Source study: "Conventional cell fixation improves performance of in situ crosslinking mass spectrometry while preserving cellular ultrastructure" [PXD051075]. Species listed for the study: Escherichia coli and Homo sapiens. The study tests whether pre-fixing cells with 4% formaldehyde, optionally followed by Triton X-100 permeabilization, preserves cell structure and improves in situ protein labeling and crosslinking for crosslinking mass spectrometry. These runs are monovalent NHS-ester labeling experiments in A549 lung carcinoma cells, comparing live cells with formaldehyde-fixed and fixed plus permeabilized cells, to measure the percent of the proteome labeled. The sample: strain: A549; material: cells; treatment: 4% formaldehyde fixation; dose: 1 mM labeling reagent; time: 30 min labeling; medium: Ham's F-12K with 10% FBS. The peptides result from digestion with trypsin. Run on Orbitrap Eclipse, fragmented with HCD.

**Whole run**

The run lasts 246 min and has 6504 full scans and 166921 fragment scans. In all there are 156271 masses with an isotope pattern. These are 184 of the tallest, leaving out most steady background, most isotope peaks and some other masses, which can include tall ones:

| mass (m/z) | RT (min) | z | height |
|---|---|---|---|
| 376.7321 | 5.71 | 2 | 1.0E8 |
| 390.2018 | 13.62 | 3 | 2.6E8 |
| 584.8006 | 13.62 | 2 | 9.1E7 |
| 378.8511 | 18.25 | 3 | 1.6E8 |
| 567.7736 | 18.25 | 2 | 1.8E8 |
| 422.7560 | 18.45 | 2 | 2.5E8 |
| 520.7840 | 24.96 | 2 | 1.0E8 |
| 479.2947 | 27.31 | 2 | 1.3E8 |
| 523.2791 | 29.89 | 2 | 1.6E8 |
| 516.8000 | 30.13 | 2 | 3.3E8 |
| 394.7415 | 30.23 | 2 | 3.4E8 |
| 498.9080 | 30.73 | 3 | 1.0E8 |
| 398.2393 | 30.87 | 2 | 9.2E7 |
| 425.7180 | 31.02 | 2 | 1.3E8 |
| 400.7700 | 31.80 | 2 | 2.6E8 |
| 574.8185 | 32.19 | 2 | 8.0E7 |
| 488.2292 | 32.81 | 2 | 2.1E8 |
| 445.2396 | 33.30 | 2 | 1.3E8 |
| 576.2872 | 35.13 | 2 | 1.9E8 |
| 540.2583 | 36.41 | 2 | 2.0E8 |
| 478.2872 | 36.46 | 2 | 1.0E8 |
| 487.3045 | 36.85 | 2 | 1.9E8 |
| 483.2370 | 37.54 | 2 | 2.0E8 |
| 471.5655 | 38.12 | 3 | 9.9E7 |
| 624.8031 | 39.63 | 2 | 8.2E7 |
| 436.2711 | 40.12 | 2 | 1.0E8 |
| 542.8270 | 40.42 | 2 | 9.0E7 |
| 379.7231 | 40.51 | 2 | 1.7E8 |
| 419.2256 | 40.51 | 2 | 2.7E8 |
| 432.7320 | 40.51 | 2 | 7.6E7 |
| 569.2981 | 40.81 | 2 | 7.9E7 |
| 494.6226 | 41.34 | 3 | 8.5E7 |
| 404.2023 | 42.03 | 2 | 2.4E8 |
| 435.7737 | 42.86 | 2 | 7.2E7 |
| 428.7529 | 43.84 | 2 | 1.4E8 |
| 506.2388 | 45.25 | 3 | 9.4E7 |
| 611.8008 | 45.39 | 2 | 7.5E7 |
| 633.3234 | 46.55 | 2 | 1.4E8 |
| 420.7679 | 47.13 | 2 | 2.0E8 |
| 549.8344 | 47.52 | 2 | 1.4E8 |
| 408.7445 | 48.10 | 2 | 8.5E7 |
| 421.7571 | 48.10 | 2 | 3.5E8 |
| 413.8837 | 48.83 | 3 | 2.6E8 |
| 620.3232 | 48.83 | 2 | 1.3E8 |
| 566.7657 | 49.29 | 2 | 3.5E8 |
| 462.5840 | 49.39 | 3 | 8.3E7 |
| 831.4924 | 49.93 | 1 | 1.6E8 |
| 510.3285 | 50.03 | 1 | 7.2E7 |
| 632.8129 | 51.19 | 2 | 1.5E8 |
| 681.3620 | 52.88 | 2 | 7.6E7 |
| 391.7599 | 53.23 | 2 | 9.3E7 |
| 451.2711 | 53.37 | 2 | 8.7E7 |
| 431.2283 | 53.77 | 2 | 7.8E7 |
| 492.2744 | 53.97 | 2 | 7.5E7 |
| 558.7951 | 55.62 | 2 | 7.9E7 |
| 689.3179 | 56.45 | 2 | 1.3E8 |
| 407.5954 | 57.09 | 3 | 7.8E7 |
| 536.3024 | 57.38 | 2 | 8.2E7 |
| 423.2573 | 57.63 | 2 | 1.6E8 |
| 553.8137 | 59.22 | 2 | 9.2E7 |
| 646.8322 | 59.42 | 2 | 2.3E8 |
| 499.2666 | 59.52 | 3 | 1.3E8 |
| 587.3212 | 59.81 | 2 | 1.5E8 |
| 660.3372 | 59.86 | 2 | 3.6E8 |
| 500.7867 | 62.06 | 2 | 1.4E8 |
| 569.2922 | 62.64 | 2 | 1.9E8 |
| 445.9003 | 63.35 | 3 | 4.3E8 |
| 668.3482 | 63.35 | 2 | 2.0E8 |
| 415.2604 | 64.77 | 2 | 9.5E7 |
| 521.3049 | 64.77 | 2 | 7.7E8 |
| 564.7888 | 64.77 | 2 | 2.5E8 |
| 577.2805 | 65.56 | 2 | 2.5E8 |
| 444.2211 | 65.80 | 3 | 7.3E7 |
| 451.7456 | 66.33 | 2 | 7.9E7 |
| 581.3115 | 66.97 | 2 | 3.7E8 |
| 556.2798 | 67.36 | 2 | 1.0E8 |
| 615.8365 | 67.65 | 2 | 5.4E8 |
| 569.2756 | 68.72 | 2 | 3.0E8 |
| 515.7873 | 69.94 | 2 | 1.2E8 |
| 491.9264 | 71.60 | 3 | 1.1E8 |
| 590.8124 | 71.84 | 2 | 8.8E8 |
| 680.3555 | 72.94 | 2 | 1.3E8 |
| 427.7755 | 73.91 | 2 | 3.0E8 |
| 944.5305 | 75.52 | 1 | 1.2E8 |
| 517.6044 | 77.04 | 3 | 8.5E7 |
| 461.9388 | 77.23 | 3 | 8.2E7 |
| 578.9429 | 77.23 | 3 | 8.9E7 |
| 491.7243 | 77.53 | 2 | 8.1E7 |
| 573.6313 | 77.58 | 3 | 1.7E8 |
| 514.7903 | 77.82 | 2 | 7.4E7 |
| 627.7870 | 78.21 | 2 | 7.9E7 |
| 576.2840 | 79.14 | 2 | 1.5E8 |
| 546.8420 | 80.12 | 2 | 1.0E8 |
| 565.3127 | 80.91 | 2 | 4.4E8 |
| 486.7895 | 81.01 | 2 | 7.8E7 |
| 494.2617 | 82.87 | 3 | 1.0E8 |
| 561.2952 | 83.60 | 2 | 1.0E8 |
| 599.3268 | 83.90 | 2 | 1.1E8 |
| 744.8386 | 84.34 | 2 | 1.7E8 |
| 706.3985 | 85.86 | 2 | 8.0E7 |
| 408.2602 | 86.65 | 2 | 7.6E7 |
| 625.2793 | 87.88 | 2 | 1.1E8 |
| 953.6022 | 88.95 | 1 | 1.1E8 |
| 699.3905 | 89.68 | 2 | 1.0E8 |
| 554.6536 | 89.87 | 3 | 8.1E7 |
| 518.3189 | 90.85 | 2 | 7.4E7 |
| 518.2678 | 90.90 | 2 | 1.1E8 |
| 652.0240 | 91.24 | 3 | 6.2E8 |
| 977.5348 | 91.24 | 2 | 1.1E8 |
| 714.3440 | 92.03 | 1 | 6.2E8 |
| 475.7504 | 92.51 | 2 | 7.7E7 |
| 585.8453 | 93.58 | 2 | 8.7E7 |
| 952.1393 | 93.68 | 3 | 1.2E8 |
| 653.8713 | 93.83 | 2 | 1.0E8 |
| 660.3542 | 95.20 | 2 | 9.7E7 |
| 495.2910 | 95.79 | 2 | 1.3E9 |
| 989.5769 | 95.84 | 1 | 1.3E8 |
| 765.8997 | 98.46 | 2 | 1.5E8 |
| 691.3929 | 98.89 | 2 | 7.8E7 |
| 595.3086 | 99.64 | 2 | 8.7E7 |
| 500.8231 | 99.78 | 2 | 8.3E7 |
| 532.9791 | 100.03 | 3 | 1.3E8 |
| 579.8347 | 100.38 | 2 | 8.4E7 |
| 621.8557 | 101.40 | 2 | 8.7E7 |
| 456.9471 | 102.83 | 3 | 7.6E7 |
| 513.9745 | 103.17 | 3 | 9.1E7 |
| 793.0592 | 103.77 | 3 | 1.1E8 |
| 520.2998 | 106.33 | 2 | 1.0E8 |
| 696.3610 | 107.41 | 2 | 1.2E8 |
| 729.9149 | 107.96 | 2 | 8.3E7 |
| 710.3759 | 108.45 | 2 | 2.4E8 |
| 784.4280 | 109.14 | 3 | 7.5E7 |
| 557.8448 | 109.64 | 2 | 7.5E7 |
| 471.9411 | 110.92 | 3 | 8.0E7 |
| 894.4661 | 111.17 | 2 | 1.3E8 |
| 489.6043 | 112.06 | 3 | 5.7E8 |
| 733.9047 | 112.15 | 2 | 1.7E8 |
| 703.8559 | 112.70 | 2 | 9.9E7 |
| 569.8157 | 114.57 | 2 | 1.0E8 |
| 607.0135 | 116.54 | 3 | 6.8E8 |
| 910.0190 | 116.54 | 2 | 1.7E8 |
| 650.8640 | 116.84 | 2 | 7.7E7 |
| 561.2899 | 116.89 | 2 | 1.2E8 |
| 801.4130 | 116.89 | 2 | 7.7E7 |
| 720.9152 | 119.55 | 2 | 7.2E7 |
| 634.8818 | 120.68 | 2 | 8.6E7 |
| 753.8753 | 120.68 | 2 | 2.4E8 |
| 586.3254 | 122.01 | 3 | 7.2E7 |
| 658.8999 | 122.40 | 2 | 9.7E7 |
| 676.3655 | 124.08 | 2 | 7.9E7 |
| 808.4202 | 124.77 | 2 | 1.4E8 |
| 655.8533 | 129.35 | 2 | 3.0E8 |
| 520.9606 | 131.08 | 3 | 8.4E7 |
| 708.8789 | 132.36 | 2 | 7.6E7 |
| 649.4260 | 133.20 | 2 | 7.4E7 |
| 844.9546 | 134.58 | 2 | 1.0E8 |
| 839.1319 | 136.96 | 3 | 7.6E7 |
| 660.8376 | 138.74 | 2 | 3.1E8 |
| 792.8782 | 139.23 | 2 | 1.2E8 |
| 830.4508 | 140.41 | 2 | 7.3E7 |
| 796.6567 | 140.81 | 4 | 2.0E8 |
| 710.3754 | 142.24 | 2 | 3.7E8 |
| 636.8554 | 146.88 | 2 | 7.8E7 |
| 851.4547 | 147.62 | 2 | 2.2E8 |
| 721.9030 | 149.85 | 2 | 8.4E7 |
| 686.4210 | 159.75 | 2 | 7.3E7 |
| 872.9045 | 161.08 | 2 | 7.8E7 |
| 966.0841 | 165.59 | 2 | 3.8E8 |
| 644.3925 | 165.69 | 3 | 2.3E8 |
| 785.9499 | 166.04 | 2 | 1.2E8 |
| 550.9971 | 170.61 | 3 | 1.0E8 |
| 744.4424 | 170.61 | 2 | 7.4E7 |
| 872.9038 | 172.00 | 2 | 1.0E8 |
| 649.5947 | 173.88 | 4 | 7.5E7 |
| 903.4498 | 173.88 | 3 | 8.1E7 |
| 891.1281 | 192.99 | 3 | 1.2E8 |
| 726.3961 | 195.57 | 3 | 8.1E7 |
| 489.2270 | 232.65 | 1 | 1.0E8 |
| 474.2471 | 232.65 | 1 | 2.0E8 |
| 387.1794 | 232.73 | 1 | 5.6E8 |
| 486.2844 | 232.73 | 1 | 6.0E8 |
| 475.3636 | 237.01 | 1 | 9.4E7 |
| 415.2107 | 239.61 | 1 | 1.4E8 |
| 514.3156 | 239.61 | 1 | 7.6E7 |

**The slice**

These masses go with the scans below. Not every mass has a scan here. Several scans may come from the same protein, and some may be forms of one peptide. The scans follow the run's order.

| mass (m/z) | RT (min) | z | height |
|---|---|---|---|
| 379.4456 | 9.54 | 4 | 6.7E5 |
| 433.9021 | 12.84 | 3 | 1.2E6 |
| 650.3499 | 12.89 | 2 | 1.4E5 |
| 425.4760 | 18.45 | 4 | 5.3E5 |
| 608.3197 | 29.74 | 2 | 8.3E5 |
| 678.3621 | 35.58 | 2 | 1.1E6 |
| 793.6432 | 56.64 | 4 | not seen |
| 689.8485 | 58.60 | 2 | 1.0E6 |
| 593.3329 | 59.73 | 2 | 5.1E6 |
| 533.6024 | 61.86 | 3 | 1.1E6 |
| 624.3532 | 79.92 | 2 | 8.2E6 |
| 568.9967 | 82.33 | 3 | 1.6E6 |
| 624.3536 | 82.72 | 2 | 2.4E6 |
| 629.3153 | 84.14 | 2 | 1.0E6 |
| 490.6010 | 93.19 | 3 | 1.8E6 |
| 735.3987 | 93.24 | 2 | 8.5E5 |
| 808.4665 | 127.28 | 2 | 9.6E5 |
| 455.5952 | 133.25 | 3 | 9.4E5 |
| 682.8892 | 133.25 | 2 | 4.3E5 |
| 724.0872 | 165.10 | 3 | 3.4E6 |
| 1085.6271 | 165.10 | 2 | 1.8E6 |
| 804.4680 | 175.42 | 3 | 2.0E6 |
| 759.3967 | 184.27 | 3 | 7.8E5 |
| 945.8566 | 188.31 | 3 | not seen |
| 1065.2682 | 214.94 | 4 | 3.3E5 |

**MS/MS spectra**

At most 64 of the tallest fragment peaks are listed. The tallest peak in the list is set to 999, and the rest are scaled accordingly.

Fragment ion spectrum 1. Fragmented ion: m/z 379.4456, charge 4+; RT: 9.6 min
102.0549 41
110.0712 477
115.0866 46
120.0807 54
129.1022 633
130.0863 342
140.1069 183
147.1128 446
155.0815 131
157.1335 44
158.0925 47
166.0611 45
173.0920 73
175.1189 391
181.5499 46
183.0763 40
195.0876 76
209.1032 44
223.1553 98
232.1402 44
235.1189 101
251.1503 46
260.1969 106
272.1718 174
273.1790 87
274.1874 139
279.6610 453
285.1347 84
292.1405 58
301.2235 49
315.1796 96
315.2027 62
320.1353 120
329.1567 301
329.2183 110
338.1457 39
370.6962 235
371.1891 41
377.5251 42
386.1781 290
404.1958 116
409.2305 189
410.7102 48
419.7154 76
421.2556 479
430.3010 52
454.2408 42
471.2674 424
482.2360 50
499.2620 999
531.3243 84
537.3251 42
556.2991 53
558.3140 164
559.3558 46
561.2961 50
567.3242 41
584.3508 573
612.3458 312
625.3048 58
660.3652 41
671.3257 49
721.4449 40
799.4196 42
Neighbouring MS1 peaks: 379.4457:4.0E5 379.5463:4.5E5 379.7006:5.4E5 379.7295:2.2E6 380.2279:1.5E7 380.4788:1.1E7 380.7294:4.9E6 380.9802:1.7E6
Candidates:
  EAALHGHKDFHPR (confident)
Protein: Ras-related protein Rab-34 (RAB34, Q9BZG1)
Peak identities: {"102.0549": "a_1", "110.0712": "H immonium", "120.0807": "F immonium", "158.0925": "y_1-17", "173.0920": "a_2", "175.1189": "y_1", "183.0763": "b_2-18", "272.1718": "y_2", "377.5251": "y_9^3", "409.2305": "y_3", "556.2991": "y_4", "671.3257": "y_5", "799.4196": "y_6"}

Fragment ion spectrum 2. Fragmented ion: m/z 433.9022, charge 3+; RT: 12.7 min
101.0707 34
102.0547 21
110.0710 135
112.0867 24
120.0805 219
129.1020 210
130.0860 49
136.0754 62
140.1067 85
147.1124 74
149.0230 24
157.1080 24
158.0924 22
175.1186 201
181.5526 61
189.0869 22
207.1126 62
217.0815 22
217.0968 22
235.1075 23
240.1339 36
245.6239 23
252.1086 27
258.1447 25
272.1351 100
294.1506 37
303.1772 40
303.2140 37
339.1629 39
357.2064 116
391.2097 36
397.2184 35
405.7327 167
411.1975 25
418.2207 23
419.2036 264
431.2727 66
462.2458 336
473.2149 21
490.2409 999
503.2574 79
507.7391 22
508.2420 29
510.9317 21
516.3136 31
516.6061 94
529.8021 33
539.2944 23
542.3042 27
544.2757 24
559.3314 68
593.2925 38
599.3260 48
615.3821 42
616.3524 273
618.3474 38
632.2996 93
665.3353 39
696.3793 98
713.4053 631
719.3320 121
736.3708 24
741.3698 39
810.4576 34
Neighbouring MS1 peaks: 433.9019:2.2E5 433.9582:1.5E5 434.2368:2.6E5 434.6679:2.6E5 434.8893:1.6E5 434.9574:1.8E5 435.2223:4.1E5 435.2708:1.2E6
Candidates:
  RDFAPPGQQKR (confident)
Protein: Voltage-gated monoatomic cation channel TMEM109 (TMEM109, Q9BVC6)
Peak identities: {"101.0707": "Q immonium", "112.0867": "R-17 immonium", "120.0805": "F immonium", "157.1080": "y_1-18", "158.0924": "y_1-17", "175.1186": "y_1", "245.6239": "b_4^2", "272.1351": "b_2", "294.1506": "b_5^2", "303.2140": "y_2", "357.2064": "y_6^2", "391.2097": "a_3", "397.2184": "y_7-17^2", "405.7327": "y_7^2", "411.1975": "int. PGQQ", "419.2036": "b_3", "431.2727": "y_3", "462.2458": "a_4", "473.2149": "b_4-17", "490.2409": "b_4", "539.2944": "int. PGQQK", "542.3042": "y_4-17", "559.3314": "y_4", "599.3260": "y_5-17", "616.3524": "y_5", "696.3793": "y_6-17", "713.4053": "y_6", "741.3698": "b_7", "810.4576": "y_7"}

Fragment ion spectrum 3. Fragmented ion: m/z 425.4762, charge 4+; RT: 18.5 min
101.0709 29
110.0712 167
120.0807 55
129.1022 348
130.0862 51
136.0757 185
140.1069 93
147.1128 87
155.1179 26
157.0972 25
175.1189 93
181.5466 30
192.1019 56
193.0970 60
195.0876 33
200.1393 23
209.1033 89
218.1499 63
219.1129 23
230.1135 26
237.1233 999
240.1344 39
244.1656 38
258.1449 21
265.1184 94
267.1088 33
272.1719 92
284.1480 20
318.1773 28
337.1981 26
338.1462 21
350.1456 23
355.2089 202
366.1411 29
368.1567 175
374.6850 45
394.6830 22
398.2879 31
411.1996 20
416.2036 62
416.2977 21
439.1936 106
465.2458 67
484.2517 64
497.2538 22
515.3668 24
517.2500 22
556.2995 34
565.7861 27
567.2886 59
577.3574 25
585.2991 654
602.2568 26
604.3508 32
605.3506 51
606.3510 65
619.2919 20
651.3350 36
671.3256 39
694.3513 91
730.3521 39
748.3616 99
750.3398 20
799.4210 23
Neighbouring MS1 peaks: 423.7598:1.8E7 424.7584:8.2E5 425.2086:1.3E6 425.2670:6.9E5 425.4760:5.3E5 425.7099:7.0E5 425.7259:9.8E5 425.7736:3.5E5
Candidates: none found

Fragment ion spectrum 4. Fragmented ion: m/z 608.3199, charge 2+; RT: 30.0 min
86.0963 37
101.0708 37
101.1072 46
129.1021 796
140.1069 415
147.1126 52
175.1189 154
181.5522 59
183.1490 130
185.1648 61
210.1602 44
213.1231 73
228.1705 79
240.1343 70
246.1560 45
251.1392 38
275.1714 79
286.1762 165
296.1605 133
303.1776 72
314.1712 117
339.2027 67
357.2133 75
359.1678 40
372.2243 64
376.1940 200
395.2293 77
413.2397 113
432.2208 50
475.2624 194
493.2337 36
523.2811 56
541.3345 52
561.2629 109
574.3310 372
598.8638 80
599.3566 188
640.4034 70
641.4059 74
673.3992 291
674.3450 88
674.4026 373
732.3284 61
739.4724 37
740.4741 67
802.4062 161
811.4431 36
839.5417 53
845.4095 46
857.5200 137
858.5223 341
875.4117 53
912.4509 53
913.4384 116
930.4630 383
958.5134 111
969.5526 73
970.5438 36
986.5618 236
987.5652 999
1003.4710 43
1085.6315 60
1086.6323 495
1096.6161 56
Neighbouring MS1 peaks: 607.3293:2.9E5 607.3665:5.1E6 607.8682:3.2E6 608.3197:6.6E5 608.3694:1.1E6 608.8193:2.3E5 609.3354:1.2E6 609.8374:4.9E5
Candidates:
  TK[+56.0262]QQIEEQR (probable)
Protein: Flotillin-1 (FLOT1, O75955)
Peak identities: {"86.0963": "L/I immonium", "101.0708": "Q immonium", "175.1189": "y_1", "286.1762": "b_2", "303.1776": "y_2", "432.2208": "y_3", "561.2629": "y_4", "674.3450": "y_5", "802.4062": "y_6", "912.4509": "y_7-18", "913.4384": "y_7-17", "930.4630": "y_7"}

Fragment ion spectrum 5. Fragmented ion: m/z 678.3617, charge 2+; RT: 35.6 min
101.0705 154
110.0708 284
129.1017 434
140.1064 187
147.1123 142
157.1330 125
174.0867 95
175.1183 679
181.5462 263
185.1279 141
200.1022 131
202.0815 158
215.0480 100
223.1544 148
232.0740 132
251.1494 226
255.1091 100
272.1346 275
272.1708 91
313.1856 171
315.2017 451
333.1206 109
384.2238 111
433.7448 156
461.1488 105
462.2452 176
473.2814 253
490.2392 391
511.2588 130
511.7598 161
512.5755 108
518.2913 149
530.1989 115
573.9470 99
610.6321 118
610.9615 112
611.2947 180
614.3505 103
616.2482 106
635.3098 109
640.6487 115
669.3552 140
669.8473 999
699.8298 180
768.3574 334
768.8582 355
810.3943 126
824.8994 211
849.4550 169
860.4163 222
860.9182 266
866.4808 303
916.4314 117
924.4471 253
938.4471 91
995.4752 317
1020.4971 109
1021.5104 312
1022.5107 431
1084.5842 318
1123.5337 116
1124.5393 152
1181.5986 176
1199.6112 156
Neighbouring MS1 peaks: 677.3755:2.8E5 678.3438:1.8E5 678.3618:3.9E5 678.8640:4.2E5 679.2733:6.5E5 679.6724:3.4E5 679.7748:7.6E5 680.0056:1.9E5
Candidates:
  RDFAPPGQQK[+56.0262]R (possible)
Protein: Voltage-gated monoatomic cation channel TMEM109 (TMEM109, Q9BVC6), if the peptide is right
Peak identities: {"101.0705": "Q immonium", "175.1183": "y_1", "255.1091": "b_2-17", "272.1346": "b_2", "433.7448": "y_7^2", "462.2452": "a_4", "490.2392": "b_4", "669.3552": "precursor-18^2", "669.8473": "precursor-17^2", "849.4550": "y_7-17", "866.4808": "y_7", "1084.5842": "y_9", "1181.5986": "b_10", "1199.6112": "y_10"}

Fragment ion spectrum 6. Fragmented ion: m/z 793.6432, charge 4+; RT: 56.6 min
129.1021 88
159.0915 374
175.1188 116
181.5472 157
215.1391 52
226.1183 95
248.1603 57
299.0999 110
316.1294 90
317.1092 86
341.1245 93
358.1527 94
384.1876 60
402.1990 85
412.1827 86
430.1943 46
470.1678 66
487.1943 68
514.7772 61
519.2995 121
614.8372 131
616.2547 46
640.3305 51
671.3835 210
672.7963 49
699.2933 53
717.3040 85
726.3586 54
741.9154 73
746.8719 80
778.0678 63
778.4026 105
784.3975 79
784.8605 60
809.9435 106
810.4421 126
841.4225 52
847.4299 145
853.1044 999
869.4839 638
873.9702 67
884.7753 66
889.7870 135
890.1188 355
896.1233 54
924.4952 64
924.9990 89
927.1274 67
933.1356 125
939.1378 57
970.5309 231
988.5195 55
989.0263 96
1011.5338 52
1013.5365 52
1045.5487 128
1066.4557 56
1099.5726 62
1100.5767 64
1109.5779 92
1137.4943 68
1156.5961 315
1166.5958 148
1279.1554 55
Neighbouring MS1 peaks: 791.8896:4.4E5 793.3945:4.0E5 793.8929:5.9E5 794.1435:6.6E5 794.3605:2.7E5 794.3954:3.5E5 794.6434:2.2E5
Candidates:
  GNWEQPQNQNQTQHK[+56.0262]QRPQATAEQIR (possible)
Protein: Ubiquitin-associated protein 2-like (UBAP2L, Q14157), if the peptide is right
Peak identities: {"159.0915": "W immonium", "175.1188": "y_1", "341.1245": "b_3-17", "358.1527": "b_3", "430.1943": "int. TAEQ", "470.1678": "b_4-17", "487.1943": "b_4", "778.0678": "y_19^3", "778.4026": "y_19^3 isotope", "809.9435": "y_13^2", "810.4421": "y_13^2 isotope", "853.1044": "y_21^3", "873.9702": "y_14^2", "924.4952": "y_15^2", "924.9990": "y_15^2 isotope", "988.5195": "y_16^2", "989.0263": "y_16^2 isotope", "1013.5365": "y_9", "1045.5487": "y_17^2", "1100.5767": "y_18-18^2", "1109.5779": "y_18^2", "1166.5958": "y_19^2", "1279.1554": "y_21^2"}

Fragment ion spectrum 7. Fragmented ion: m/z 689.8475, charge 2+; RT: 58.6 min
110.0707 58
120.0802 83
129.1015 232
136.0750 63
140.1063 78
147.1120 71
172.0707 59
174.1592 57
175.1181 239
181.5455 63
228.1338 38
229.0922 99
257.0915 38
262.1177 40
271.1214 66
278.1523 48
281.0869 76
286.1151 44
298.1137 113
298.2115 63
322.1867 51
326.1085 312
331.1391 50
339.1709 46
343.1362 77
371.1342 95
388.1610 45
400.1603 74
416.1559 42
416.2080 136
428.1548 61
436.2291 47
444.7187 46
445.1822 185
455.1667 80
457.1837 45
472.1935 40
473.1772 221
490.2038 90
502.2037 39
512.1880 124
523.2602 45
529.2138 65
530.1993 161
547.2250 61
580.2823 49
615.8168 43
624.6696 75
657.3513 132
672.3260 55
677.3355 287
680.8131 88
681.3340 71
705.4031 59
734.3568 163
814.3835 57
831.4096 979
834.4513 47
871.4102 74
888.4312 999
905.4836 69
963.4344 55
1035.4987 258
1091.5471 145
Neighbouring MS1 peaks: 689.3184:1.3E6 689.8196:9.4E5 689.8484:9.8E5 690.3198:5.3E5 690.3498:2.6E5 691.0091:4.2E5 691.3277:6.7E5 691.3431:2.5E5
Candidates:
  MRGEAEAFAIGAR (probable)
Protein: Flotillin-1 (FLOT1, O75955)
Peak identities: {"120.0802": "F immonium", "175.1181": "y_1", "271.1214": "b_2-17", "457.1837": "b_4-17", "615.8168": "y_12-17^2", "681.3340": "precursor-17^2", "705.4031": "y_7", "834.4513": "y_8", "905.4836": "y_9", "963.4344": "b_9", "1091.5471": "y_11"}
Likely interfering peptide: GGGGNFGPGPGSNFR/2 at m/z 689.32, with b_3 172.0707, b_4 229.0922, y_2 322.1867, b_5 343.1362, y_3 436.2291, b_6 490.2038, y_4 523.2602, b_7 547.2250, y_5 580.2823, y_6 677.3355, y_7 734.3568, y_8 831.4096, y_9 888.4312, y_10 1035.4987

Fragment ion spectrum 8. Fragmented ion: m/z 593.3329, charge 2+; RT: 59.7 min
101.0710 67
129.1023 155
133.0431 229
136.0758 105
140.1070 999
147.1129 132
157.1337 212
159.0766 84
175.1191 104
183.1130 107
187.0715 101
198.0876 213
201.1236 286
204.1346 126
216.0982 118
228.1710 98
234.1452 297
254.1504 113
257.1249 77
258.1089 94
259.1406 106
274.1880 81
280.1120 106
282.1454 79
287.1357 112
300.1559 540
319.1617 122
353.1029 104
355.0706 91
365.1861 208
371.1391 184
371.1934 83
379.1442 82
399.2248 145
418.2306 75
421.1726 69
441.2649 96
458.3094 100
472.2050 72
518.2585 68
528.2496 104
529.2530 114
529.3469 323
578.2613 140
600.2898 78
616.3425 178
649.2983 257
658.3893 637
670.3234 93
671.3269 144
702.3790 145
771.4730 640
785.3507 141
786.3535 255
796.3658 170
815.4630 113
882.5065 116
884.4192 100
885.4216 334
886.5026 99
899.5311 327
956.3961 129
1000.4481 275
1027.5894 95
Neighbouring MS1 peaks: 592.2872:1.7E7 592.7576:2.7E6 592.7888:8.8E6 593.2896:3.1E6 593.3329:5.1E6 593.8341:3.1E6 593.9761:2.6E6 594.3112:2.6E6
Candidates:
  ASGAQLEAK[+56.0262]VR (probable)
Protein: Voltage-gated monoatomic cation channel TMEM109 (TMEM109, Q9BVC6)
Peak identities: {"101.0710": "Q immonium", "159.0766": "b_2", "175.1191": "y_1", "198.0876": "b_3-18", "216.0982": "b_3", "257.1249": "int. GAQ", "259.1406": "a_4", "274.1880": "y_2", "287.1357": "b_4", "371.1934": "int. QLE", "441.2649": "y_7-18^2", "458.3094": "y_3", "529.3469": "y_4", "658.3893": "y_5", "771.4730": "y_6", "882.5065": "y_7-17", "899.5311": "y_7", "1027.5894": "y_9"}

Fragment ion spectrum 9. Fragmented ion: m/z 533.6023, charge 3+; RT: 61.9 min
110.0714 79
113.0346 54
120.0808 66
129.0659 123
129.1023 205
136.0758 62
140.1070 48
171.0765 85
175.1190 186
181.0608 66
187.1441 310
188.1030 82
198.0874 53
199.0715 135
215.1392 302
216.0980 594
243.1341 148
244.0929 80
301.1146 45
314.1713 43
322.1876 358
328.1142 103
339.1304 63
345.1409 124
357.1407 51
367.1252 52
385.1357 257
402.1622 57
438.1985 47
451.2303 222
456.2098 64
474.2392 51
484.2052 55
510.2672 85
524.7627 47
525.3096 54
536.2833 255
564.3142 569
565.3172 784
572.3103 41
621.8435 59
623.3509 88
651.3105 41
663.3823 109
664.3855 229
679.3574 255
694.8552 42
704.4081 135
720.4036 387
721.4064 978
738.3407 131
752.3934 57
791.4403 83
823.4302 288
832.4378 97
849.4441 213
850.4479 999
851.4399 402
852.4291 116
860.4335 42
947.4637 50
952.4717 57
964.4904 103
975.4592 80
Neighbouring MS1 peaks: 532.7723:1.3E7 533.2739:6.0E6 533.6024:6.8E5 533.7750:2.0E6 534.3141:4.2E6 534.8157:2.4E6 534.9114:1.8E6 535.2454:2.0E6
Candidates:
  NPSDSAVHSPFTK[+56.0262]R (possible)
Protein: Ubiquitin-associated protein 2-like (UBAP2L, Q14157), if the peptide is right
Peak identities: {"110.0714": "H immonium", "120.0808": "F immonium", "175.1190": "y_1", "704.4081": "y_5", "791.4403": "y_6"}

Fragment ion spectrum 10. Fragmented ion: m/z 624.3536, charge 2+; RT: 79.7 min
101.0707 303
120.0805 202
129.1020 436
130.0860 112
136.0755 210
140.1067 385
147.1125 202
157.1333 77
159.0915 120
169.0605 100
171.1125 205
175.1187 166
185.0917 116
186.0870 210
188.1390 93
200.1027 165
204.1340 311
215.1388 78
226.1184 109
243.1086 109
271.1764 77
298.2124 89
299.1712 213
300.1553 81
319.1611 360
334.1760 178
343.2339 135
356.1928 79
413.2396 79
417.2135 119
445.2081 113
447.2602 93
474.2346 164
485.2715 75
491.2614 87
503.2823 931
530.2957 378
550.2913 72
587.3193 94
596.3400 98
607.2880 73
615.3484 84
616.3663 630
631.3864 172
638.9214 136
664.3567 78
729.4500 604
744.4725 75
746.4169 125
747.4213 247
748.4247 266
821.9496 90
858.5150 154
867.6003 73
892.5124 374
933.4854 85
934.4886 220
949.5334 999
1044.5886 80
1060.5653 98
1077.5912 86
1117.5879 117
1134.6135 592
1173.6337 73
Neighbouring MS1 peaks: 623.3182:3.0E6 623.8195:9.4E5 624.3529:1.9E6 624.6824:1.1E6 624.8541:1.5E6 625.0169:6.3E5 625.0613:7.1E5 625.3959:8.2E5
Candidates:
  QLNYIQVELK (probable)
Protein: Fibroblast growth factor receptor substrate 3 (FRS3, O43559)
Peak identities: {"101.0707": "a_1", "129.1020": "y_1-18", "130.0860": "y_1-17", "136.0755": "Y immonium", "147.1125": "y_1", "356.1928": "b_3", "615.3484": "precursor-18^2", "616.3663": "y_5", "729.4500": "y_6", "892.5124": "y_7"}
Likely interfering peptide: TKEVIQEWNLTNIKR/3 at m/z 624.68, with y_1 175.1187, y_5 631.3864, y_6 744.4725, y_7 858.5150, y_8 1044.5886, y_9 1173.6337

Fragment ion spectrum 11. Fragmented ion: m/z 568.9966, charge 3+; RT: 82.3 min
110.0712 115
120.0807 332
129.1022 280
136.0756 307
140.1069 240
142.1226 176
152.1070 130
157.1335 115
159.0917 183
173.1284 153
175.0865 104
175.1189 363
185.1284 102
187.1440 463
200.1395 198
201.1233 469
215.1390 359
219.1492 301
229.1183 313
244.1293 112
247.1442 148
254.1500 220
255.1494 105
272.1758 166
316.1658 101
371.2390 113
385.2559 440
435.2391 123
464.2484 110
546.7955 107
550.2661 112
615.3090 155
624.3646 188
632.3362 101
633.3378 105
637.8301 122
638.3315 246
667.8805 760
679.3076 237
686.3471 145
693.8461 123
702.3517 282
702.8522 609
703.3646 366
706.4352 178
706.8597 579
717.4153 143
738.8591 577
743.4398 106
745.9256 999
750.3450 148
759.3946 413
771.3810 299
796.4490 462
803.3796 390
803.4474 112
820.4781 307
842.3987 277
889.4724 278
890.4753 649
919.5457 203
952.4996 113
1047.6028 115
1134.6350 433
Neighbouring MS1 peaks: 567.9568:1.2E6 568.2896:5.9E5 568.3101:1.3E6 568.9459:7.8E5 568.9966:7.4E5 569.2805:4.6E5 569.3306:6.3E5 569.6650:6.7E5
Candidates:
  LTGVSISQVNHK[+56.0262]PLR (probable)
Protein: Flotillin-1 (FLOT1, O75955)
Peak identities: {"110.0712": "H immonium", "175.1189": "y_1", "187.1440": "a_2", "215.1390": "b_2", "244.1293": "int. GVS", "254.1500": "b_3-18", "385.2559": "y_3", "624.3646": "y_10^2", "667.8805": "y_11^2", "706.4352": "y_5", "717.4153": "y_12^2", "745.9256": "y_13^2", "796.4490": "y_14^2", "803.4474": "y_6-17", "820.4781": "y_6", "919.5457": "y_7", "1047.6028": "y_8", "1134.6350": "y_9"}

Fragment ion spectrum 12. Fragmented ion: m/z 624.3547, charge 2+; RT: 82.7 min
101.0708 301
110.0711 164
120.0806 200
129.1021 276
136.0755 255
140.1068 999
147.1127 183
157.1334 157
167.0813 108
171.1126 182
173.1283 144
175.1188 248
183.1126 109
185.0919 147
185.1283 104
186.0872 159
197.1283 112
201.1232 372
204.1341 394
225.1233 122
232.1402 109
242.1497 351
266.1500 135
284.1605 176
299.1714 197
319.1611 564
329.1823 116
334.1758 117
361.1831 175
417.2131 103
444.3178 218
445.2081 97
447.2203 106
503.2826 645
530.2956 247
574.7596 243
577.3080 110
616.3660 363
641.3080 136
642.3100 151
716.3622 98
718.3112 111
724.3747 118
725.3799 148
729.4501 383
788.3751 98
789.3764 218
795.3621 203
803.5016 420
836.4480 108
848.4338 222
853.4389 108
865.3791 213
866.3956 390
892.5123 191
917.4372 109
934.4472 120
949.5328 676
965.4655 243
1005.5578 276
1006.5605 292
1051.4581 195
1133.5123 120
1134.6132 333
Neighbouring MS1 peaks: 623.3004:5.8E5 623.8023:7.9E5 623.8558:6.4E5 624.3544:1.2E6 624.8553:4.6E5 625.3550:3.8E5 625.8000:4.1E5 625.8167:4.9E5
Same precursor as scan 10, but 3 min later. The peaks in common include scan 10's y_1, y_5, y_6 and y_7.
Candidates:
  QLNYIQVELK (probable)
Protein: Fibroblast growth factor receptor substrate 3 (FRS3, O43559)
Peak identities: {"101.0708": "a_1", "129.1021": "y_1-18", "136.0755": "Y immonium", "147.1127": "y_1", "225.1233": "b_2-17", "242.1497": "b_2", "616.3660": "y_5", "729.4501": "y_6", "892.5123": "y_7", "1006.5605": "y_8"}

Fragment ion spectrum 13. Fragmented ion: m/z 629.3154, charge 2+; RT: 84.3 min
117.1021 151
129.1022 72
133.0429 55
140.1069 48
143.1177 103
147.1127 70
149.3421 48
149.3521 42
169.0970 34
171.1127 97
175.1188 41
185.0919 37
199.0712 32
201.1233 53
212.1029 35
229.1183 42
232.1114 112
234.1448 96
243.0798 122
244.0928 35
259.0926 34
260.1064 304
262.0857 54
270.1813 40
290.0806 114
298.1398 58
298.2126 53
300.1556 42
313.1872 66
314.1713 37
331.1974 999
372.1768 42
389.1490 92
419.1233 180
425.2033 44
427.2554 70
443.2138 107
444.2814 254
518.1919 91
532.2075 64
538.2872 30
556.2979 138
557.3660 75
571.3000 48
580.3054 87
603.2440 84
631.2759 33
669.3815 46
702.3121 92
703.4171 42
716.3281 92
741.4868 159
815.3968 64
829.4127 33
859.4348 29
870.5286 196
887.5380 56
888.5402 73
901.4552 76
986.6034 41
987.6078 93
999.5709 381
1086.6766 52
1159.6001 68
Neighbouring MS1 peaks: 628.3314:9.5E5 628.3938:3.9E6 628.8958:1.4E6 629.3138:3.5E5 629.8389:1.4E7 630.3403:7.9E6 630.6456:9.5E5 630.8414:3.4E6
Candidates:
  GADIDALC[+57.0215]VAPR (probable)
Protein: Poly(A) polymerase alpha (PAPOLA, P51003) (or a close relative)
Peak identities: {"133.0429": "C(cam) immonium", "175.1188": "y_1", "244.0928": "b_3", "901.4552": "y_8"}

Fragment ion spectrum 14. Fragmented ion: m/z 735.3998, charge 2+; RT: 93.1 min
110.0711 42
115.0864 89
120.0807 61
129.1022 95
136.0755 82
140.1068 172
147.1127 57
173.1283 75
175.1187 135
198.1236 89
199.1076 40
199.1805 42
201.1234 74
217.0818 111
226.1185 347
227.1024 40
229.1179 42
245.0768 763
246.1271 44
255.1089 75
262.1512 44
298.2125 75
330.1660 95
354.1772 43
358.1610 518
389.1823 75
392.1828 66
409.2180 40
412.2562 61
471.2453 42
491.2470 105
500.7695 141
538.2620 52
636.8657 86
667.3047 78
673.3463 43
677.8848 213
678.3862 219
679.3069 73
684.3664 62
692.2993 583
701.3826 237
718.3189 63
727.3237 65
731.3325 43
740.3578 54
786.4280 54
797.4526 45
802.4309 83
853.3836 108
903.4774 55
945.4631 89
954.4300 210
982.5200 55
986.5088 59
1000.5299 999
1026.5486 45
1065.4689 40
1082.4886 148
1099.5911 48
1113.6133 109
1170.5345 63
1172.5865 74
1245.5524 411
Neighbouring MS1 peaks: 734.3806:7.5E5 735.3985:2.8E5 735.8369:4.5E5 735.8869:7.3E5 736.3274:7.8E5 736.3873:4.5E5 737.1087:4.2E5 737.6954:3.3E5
Candidates:
  DRVLAELPQC[+57.0215]LR (probable)
Protein: Ras-related protein Rab-34 (RAB34, Q9BZG1)
Peak identities: {"175.1187": "y_1", "255.1089": "b_2-17", "354.1772": "b_3-17", "673.3463": "y_5", "677.8848": "y_11^2", "678.3862": "y_11^2 isotope", "684.3664": "b_6", "786.4280": "y_6", "797.4526": "b_7", "986.5088": "y_8", "1099.5911": "y_9"}
Likely interfering peptide: PQYQTWEEFSR/2 at m/z 735.84, with b_2 226.1185, y_2 262.1512, b_3 389.1823, y_3 409.2180, y_4 538.2620, y_5 667.3047, y_6 853.3836, y_7 954.4300, y_8 1082.4886, y_9 1245.5524

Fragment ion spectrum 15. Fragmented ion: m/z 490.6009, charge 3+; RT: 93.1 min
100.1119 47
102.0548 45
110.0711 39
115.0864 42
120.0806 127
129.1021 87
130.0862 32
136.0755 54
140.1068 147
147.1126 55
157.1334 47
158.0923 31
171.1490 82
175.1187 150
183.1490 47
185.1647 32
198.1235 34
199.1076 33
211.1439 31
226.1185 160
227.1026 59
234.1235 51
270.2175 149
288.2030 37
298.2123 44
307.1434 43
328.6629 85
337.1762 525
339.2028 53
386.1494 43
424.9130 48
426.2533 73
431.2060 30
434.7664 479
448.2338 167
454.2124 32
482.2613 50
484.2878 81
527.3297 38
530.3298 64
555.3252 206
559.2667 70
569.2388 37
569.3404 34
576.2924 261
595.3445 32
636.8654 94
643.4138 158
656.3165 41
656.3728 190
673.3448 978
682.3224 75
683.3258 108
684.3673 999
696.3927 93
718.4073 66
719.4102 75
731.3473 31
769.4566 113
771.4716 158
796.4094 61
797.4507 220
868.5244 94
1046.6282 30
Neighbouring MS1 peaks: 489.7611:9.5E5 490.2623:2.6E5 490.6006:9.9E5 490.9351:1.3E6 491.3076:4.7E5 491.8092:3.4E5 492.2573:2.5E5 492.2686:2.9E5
Same neutral mass as scan 14, at another charge and at about the same time. The peaks in common include that scan's b_6, b_7, y_1 and y_5.
Candidates:
  DRVLAELPQC[+57.0215]LR (confident)
Protein: Ras-related protein Rab-34 (RAB34, Q9BZG1)
Peak identities: {"102.0548": "E immonium", "158.0923": "y_1-17", "175.1187": "y_1", "198.1235": "int. PQ-28", "226.1185": "int. PQ", "288.2030": "y_2", "328.6629": "y_5-17^2", "337.1762": "y_5^2", "386.1494": "int. PQC[+57.0215]", "431.2060": "y_3-17", "448.2338": "y_3", "484.2878": "b_4", "527.3297": "a_5", "555.3252": "b_5", "559.2667": "y_4-17", "576.2924": "y_4", "656.3165": "y_5-17", "656.3728": "a_6", "673.3448": "y_5", "684.3673": "b_6", "769.4566": "a_7", "797.4507": "b_7"}
Likely interfering peptide: IPQLLLER/2 at m/z 491.31, with b_2 211.1439, b_3 339.2028, y_4 530.3298, y_5 643.4138, y_6 771.4716, y_7 868.5244

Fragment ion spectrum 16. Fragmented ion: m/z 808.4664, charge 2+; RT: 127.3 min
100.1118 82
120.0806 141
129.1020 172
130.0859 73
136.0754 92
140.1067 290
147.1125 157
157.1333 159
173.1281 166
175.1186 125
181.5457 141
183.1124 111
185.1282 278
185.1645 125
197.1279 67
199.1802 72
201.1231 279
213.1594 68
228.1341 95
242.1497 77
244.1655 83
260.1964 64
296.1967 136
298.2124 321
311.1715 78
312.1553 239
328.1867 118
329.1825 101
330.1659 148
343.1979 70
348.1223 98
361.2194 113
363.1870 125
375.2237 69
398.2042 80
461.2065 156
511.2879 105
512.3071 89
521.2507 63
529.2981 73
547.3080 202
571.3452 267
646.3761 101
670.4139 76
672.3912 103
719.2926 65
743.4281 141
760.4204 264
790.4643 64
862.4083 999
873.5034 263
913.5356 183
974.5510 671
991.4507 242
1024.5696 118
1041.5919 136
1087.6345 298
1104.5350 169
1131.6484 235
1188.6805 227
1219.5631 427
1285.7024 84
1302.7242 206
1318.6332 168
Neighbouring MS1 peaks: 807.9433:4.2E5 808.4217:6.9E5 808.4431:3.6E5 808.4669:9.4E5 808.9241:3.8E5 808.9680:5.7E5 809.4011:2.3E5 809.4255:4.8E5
Candidates:
  ISLNTLTLNVK[+56.0262]SEK (probable)
Protein: Flotillin-1 (FLOT1, O75955)
Peak identities: {"129.1020": "y_1-18", "130.0859": "y_1-17", "147.1125": "y_1", "173.1281": "a_2", "183.1124": "b_2-18", "201.1231": "b_2", "296.1967": "b_3-18", "311.1715": "int. LNT-18", "329.1825": "int. LNT", "363.1870": "y_3", "511.2879": "b_5-18", "529.2981": "b_5", "547.3080": "y_4", "646.3761": "y_5", "743.4281": "b_7", "760.4204": "y_6", "873.5034": "y_7", "974.5510": "y_8", "1087.6345": "y_9", "1188.6805": "y_10", "1285.7024": "y_11-17", "1302.7242": "y_11"}

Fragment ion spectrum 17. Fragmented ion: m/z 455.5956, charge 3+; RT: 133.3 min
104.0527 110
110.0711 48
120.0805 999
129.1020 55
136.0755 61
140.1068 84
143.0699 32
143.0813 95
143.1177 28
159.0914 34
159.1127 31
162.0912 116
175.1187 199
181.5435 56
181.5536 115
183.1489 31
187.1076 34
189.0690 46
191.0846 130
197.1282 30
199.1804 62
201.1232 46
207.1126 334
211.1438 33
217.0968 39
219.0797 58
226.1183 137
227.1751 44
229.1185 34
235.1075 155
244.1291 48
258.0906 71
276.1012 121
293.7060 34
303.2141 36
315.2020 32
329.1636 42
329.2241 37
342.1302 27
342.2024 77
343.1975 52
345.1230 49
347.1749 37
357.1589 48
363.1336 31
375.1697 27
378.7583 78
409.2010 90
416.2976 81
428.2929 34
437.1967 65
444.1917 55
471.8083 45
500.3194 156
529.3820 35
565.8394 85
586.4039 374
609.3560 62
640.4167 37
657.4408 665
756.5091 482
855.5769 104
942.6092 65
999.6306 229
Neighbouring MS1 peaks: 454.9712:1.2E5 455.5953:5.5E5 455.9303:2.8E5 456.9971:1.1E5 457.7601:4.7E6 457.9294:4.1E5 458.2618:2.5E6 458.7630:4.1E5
Candidates:
  FSMGSVVAGLLKR (confident)
Protein: Complex I assembly factor ACAD9, mitochondrial (ACAD9, Q9H845)
Peak identities: {"104.0527": "M immonium", "120.0805": "F immonium", "159.1127": "int. SV-28", "175.1187": "y_1", "187.1076": "int. SV", "189.0690": "int. MG", "191.0846": "int. SM-28", "199.1804": "int. LL-28", "207.1126": "a_2", "217.0968": "b_2-18", "219.0797": "int. SM", "226.1183": "int. GSV-18", "227.1751": "int. LL", "235.1075": "b_2", "244.1291": "int. GSV", "258.0906": "int. SMG-18", "276.1012": "int. SMG", "293.7060": "y_5^2", "303.2141": "y_2", "329.2241": "y_6^2", "343.1975": "int. GSVV", "363.1336": "int. SMGS", "375.1697": "int. MGSV", "378.7583": "y_7^2", "416.2976": "y_3", "428.2929": "y_8^2", "471.8083": "y_9^2", "500.3194": "y_10^2", "529.3820": "y_4", "565.8394": "y_11^2", "586.4039": "y_5", "609.3560": "y_12^2", "640.4167": "y_6-17", "657.4408": "y_6", "756.5091": "y_7", "855.5769": "y_8", "942.6092": "y_9", "999.6306": "y_10"}

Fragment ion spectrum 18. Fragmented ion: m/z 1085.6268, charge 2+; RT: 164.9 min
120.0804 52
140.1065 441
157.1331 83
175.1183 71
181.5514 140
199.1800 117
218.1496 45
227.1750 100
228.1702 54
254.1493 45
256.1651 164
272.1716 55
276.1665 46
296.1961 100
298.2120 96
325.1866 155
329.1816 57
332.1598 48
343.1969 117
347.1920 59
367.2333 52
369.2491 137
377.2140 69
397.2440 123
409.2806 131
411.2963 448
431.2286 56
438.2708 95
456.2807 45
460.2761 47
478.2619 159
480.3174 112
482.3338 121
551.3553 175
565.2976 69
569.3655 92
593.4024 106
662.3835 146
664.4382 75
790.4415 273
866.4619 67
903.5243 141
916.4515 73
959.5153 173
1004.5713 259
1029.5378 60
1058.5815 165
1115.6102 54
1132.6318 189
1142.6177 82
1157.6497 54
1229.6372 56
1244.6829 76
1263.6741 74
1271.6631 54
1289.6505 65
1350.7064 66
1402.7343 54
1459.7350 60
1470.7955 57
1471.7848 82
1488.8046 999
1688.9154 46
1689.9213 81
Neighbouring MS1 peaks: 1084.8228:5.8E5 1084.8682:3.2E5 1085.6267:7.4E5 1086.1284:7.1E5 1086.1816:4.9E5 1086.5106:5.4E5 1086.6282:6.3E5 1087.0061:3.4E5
Candidates:
  LLK[+56.0262]ASIPFSVVGSNQLIEAK (probable)
Protein: Septin-2 (SEPTIN2, Q15019)
Peak identities: {"120.0804": "F immonium", "199.1800": "a_2", "218.1496": "y_2", "227.1750": "b_2", "228.1702": "int. K[+56.0262]A-28", "256.1651": "int. K[+56.0262]A", "298.2120": "int. LK[+56.0262]", "325.1866": "int. K[+56.0262]AS-18", "329.1816": "y_3-18", "332.1598": "int. PFS", "343.1969": "int. K[+56.0262]AS", "347.1920": "y_3", "369.2491": "int. LK[+56.0262]A", "411.2963": "b_3", "431.2286": "int. PFSV", "456.2807": "int. LK[+56.0262]AS", "460.2761": "y_4", "482.3338": "b_4", "551.3553": "b_5-18", "569.3655": "b_5", "664.4382": "b_6-18", "790.4415": "b_15-18^2", "903.5243": "b_17-18^2", "959.5153": "y_9", "1058.5815": "y_10", "1157.6497": "y_11", "1244.6829": "y_12", "1470.7955": "y_14-18", "1471.7848": "y_14-17", "1488.8046": "y_14", "1688.9154": "y_16", "1689.9213": "y_16 isotope"}

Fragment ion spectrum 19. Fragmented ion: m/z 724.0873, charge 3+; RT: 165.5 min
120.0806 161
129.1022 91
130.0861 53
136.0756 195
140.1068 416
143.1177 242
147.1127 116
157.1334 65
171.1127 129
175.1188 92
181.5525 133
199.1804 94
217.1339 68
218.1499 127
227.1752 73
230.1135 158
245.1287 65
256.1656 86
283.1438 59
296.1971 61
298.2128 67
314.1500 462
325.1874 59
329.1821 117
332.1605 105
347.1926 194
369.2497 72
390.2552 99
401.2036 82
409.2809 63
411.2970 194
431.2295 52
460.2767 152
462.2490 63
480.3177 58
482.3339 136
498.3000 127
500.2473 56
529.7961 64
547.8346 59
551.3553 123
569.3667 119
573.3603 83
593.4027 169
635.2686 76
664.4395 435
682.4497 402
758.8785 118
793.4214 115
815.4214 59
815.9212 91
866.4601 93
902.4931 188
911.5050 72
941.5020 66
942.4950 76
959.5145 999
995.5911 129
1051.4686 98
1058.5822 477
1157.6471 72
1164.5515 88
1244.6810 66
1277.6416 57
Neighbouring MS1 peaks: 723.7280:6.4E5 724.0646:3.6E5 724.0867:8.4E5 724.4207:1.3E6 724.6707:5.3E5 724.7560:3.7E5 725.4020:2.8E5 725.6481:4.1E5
The same neutral mass as scan 18, at another charge. The peaks in common include scan 18's b_5, y_2, y_3, y_4, y_9, y_10, y_11 and y_12.
Candidates:
  LLK[+56.0262]ASIPFSVVGSNQLIEAK (probable)
Protein: Septin-2 (SEPTIN2, Q15019)
Peak identities: {"120.0806": "F immonium", "129.1022": "y_1-18", "130.0861": "y_1-17", "147.1127": "y_1", "199.1804": "a_2", "217.1339": "int. PF-28", "218.1499": "y_2", "227.1752": "b_2", "245.1287": "int. PF", "256.1656": "int. K[+56.0262]A", "298.2128": "int. LK[+56.0262]", "314.1500": "int. PFS-18", "329.1821": "y_3-18", "332.1605": "int. PFS", "347.1926": "y_3", "369.2497": "int. LK[+56.0262]A", "390.2552": "b_7^2", "411.2970": "b_3", "431.2295": "int. PFSV", "460.2767": "y_4", "482.3339": "b_4", "498.3000": "b_9-18^2", "529.7961": "y_10^2", "547.8346": "b_10-18^2", "551.3553": "b_5-18", "569.3667": "b_5", "573.3603": "y_5", "664.4395": "b_6-18", "682.4497": "b_6", "902.4931": "y_8", "941.5020": "y_9-18", "942.4950": "y_9-17", "959.5145": "y_9", "995.5911": "b_9-18", "1058.5822": "y_10", "1157.6471": "y_11", "1244.6810": "y_12"}

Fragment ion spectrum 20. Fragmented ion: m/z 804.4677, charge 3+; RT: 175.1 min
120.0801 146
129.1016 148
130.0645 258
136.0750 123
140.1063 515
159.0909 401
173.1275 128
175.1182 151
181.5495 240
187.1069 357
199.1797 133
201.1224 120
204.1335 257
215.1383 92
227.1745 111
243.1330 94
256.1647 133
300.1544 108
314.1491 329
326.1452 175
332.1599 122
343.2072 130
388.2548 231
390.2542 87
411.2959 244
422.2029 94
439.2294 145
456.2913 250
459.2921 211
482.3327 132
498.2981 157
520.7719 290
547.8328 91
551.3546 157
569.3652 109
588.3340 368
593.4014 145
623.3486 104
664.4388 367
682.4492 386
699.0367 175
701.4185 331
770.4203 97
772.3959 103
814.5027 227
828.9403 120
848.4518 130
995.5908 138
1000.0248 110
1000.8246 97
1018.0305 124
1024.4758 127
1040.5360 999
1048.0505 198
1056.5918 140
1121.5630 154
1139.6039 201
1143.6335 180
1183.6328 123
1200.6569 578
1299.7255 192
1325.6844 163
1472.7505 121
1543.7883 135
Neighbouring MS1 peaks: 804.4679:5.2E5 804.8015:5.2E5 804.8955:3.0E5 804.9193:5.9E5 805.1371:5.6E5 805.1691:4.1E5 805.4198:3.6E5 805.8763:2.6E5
Relative to scan 19, this peptide measures about 241.14 Da heavier. Recurring here: that scan's b_2, b_3, b_4, b_5, b_6 and b_7^2. Moved by the same mass: scan 19's y_1 to 388.2548 (y_3 here), y_2 to 459.2921 (y_4 here), y_3 to 588.3340 (y_5 here), y_4 to 701.4185 (y_6 here), y_5 to 814.5027 (y_7 here).
Candidates:
  LLK[+56.0262]ASIPFSVVGSNQLIEAK[+56.0262]GK (probable)
Protein: Septin-2 (SEPTIN2, Q15019)
Peak identities: {"120.0801": "F immonium", "129.1016": "y_1-18", "173.1275": "int. SI-28", "187.1069": "y_2-17", "199.1797": "a_2", "201.1224": "int. SI", "204.1335": "y_2", "215.1383": "int. IE-28", "227.1745": "b_2", "243.1330": "int. IE", "256.1647": "int. K[+56.0262]A", "314.1491": "int. PFS-18", "332.1599": "int. PFS", "388.2548": "y_3", "390.2542": "b_7^2", "411.2959": "b_3", "459.2921": "y_4", "482.3327": "b_4", "498.2981": "b_9-18^2", "547.8328": "b_10-18^2", "551.3546": "b_5-18", "569.3652": "b_5", "588.3340": "y_5", "664.4388": "b_6-18", "682.4492": "b_6", "701.4185": "y_6", "814.5027": "y_7", "995.5908": "b_9-18", "1143.6335": "y_10", "1183.6328": "y_11-17", "1200.6569": "y_11", "1299.7255": "y_12"}

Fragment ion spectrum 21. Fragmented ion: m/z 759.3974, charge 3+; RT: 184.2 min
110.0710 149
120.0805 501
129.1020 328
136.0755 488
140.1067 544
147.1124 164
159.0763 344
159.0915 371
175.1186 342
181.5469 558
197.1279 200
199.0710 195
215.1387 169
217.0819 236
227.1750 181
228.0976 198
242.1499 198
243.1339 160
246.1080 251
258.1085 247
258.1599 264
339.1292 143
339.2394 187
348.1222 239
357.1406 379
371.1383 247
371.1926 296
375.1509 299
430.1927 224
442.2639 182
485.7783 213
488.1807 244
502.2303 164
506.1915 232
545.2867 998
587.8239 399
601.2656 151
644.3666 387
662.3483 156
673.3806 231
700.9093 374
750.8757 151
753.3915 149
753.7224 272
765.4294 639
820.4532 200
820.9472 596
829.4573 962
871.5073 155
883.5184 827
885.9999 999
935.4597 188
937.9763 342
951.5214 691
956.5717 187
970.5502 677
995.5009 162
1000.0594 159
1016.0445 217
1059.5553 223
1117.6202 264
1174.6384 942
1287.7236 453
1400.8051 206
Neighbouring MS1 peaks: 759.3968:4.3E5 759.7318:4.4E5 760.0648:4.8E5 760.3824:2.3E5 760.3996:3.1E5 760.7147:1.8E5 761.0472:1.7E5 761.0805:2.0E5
Candidates:
  TGSEMLQELLGFSPLKPLC[+57.0215]R (confident)
Protein: Nucleolar protein 9 (NOP9, Q86U38)
Peak identities: {"120.0805": "F immonium", "159.0763": "b_2", "175.1186": "y_1", "199.0710": "int. SE-18", "215.1387": "int. EL-28", "217.0819": "int. SE", "227.1750": "int. LL", "228.0976": "b_3-18", "242.1499": "int. LQ", "243.1339": "int. EL", "246.1080": "b_3", "258.1085": "int. QE", "339.2394": "int. PLK", "348.1222": "int. SEM", "357.1406": "b_4-18", "371.1926": "int. LQE", "375.1509": "b_4", "442.2639": "y_7^2", "485.7783": "y_8^2", "488.1807": "b_5-18", "502.2303": "int. EMLQ", "506.1915": "b_5", "545.2867": "y_4", "587.8239": "y_10^2", "601.2656": "b_6-18", "644.3666": "y_11^2", "673.3806": "y_5", "700.9093": "y_12^2", "753.3915": "precursor-18^3", "753.7224": "precursor-17^3", "765.4294": "y_13^2", "820.4532": "y_14-18^2", "820.9472": "y_14-17^2", "829.4573": "y_14^2", "883.5184": "y_7", "885.9999": "y_15^2", "951.5214": "y_16^2", "970.5502": "y_8", "1016.0445": "y_17^2", "1059.5553": "y_18^2", "1117.6202": "y_9", "1174.6384": "y_10", "1287.7236": "y_11", "1400.8051": "y_12"}

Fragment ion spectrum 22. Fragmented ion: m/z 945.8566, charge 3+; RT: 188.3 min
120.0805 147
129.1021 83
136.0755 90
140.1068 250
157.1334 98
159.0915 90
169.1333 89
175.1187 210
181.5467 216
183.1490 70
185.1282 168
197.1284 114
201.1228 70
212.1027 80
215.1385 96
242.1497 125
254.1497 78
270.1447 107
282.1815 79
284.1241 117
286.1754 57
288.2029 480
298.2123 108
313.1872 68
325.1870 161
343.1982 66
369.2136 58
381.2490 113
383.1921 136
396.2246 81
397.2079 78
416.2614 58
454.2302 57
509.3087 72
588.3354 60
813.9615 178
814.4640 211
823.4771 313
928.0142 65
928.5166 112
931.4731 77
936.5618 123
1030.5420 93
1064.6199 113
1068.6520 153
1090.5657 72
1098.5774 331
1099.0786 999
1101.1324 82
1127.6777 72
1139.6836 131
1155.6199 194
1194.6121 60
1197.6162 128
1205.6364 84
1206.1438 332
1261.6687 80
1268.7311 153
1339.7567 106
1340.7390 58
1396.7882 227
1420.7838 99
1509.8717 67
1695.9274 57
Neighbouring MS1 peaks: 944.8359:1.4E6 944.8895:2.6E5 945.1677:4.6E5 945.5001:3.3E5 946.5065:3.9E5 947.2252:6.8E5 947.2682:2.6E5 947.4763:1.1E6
Candidates:
  LALQTIPEDLDLRDDSLLK[+56.0262]NLDIR (unlikely)
Protein: Poly(A) polymerase alpha (PAPOLA, P51003) (or a close relative), if the peptide is right
Peak identities: {"157.1334": "a_2", "175.1187": "y_1", "185.1282": "b_2", "288.2029": "y_2", "298.2123": "b_3", "313.1872": "int. ALQ", "325.1870": "int. LQT-18", "343.1982": "int. LQT", "509.3087": "b_5-18", "813.9615": "y_13^2", "814.4640": "y_13^2 isotope", "928.0142": "y_15^2", "928.5166": "y_15^2 isotope", "1098.5774": "y_18^2", "1127.6777": "y_9", "1205.6364": "y_20^2"}

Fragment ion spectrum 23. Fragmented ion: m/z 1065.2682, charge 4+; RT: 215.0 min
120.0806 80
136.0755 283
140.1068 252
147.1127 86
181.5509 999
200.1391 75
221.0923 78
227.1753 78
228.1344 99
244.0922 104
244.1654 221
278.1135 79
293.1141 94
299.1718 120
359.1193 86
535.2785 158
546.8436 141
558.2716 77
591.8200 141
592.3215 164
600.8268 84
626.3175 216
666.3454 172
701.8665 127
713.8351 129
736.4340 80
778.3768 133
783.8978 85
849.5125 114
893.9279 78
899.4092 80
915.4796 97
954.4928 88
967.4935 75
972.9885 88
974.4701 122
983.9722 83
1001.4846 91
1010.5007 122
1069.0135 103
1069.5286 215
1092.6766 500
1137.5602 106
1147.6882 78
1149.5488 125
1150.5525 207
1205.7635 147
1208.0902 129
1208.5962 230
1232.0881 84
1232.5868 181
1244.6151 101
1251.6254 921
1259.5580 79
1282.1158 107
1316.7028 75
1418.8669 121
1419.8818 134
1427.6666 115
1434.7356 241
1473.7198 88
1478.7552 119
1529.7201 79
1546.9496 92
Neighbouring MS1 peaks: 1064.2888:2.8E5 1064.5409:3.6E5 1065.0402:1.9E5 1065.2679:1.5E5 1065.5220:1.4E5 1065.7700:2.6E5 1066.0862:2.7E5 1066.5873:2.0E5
Candidates:
  QVAC[+57.0215]VPLFATLMAYEVYYGLTEEEGAVPAEHQVAMAAAR isolated at M+2 (probable)
Protein: Nucleolar protein 9 (NOP9, Q86U38)
Peak identities: {"120.0806": "F immonium", "136.0755": "Y immonium", "200.1391": "a_2", "228.1344": "b_2", "299.1718": "b_3", "558.2716": "b_5", "626.3175": "y_12^2", "915.4796": "b_8", "954.4928": "y_9", "983.9722": "y_19^2", "1069.0135": "y_21^2", "1137.5602": "y_11-17", "1150.5525": "y_22^2", "1232.0881": "y_23^2", "1232.5868": "y_23^2 isotope", "1251.6254": "y_12", "1427.6666": "y_26^2", "1478.7552": "y_15"}

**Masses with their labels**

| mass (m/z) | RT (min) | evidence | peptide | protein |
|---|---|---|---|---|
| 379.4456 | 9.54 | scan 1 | EAALHGHKDFHPR | RAB34 |
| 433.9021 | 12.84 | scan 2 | RDFAPPGQQKR | TMEM109 |
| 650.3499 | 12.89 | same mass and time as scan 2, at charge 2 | RDFAPPGQQKR | TMEM109 |
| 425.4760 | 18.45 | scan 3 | no label | - |
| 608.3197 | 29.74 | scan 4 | TK[+56.0262]QQIEEQR | FLOT1 |
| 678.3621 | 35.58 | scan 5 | RDFAPPGQQK[+56.0262]R (only a guess) | TMEM109, if the peptide is right |
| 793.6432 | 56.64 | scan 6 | GNWEQPQNQNQTQHK[+56.0262]QRPQATAEQIR (only a guess) | UBAP2L, if the peptide is right |
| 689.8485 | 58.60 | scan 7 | MRGEAEAFAIGAR | FLOT1 |
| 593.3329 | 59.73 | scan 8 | ASGAQLEAK[+56.0262]VR | TMEM109 |
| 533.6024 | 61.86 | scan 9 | NPSDSAVHSPFTK[+56.0262]R (only a guess) | UBAP2L, if the peptide is right |
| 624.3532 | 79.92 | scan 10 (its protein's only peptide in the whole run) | QLNYIQVELK | FRS3 (rests on one peptide) |
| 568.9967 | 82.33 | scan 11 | LTGVSISQVNHK[+56.0262]PLR | FLOT1 |
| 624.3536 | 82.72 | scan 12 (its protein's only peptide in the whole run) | QLNYIQVELK | FRS3 (rests on one peptide) |
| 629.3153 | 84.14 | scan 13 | GADIDALC[+57.0215]VAPR | PAPOLA (or a close relative) |
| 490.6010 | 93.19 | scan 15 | DRVLAELPQC[+57.0215]LR | RAB34 |
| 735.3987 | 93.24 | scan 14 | DRVLAELPQC[+57.0215]LR | RAB34 |
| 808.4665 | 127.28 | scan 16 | ISLNTLTLNVK[+56.0262]SEK | FLOT1 |
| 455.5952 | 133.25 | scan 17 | FSMGSVVAGLLKR | ACAD9 |
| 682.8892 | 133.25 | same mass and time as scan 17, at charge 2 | FSMGSVVAGLLKR | ACAD9 |
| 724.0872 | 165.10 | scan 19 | LLK[+56.0262]ASIPFSVVGSNQLIEAK | SEPTIN2 |
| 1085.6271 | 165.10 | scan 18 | LLK[+56.0262]ASIPFSVVGSNQLIEAK | SEPTIN2 |
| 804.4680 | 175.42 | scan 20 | LLK[+56.0262]ASIPFSVVGSNQLIEAK[+56.0262]GK | SEPTIN2 |
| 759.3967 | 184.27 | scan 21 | TGSEMLQELLGFSPLKPLC[+57.0215]R | NOP9 |
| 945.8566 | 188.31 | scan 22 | LALQTIPEDLDLRDDSLLK[+56.0262]NLDIR (only a guess) | PAPOLA (or a close relative), if the peptide is right |
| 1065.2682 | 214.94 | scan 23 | QVAC[+57.0215]VPLFATLMAYEVYYGLTEEEGAVPAEHQVAMAAAR isolated at M+2 | NOP9 |

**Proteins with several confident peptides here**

- Scans 1, 14 and 15: 2 peptides of Ras-related protein Rab-34 (RAB34, Q9BZG1). These scans cover residues 10-21 and 23-35 of its 259 residues.
- Scans 2 and 8: 2 peptides of Voltage-gated monoatomic cation channel TMEM109 (TMEM109, Q9BVC6). These scans cover residues 37-47 and 207-217 of its 243 residues. Scan 5 may belong here too.
- Scans 4, 7, 11 and 16: 4 peptides of Flotillin-1 (FLOT1, O75955). These scans cover residues 41-54, 245-253, 318-330 and 411-425 of its 427 residues.
- Scans 18, 19 and 20: 2 peptides of Septin-2 (SEPTIN2, Q15019). These scans cover residues 230-251 of its 361 residues.
- Scans 21 and 23: 2 peptides of Nucleolar protein 9 (NOP9, Q86U38). These scans cover residues 105-124 and 439-477 of its 636 residues.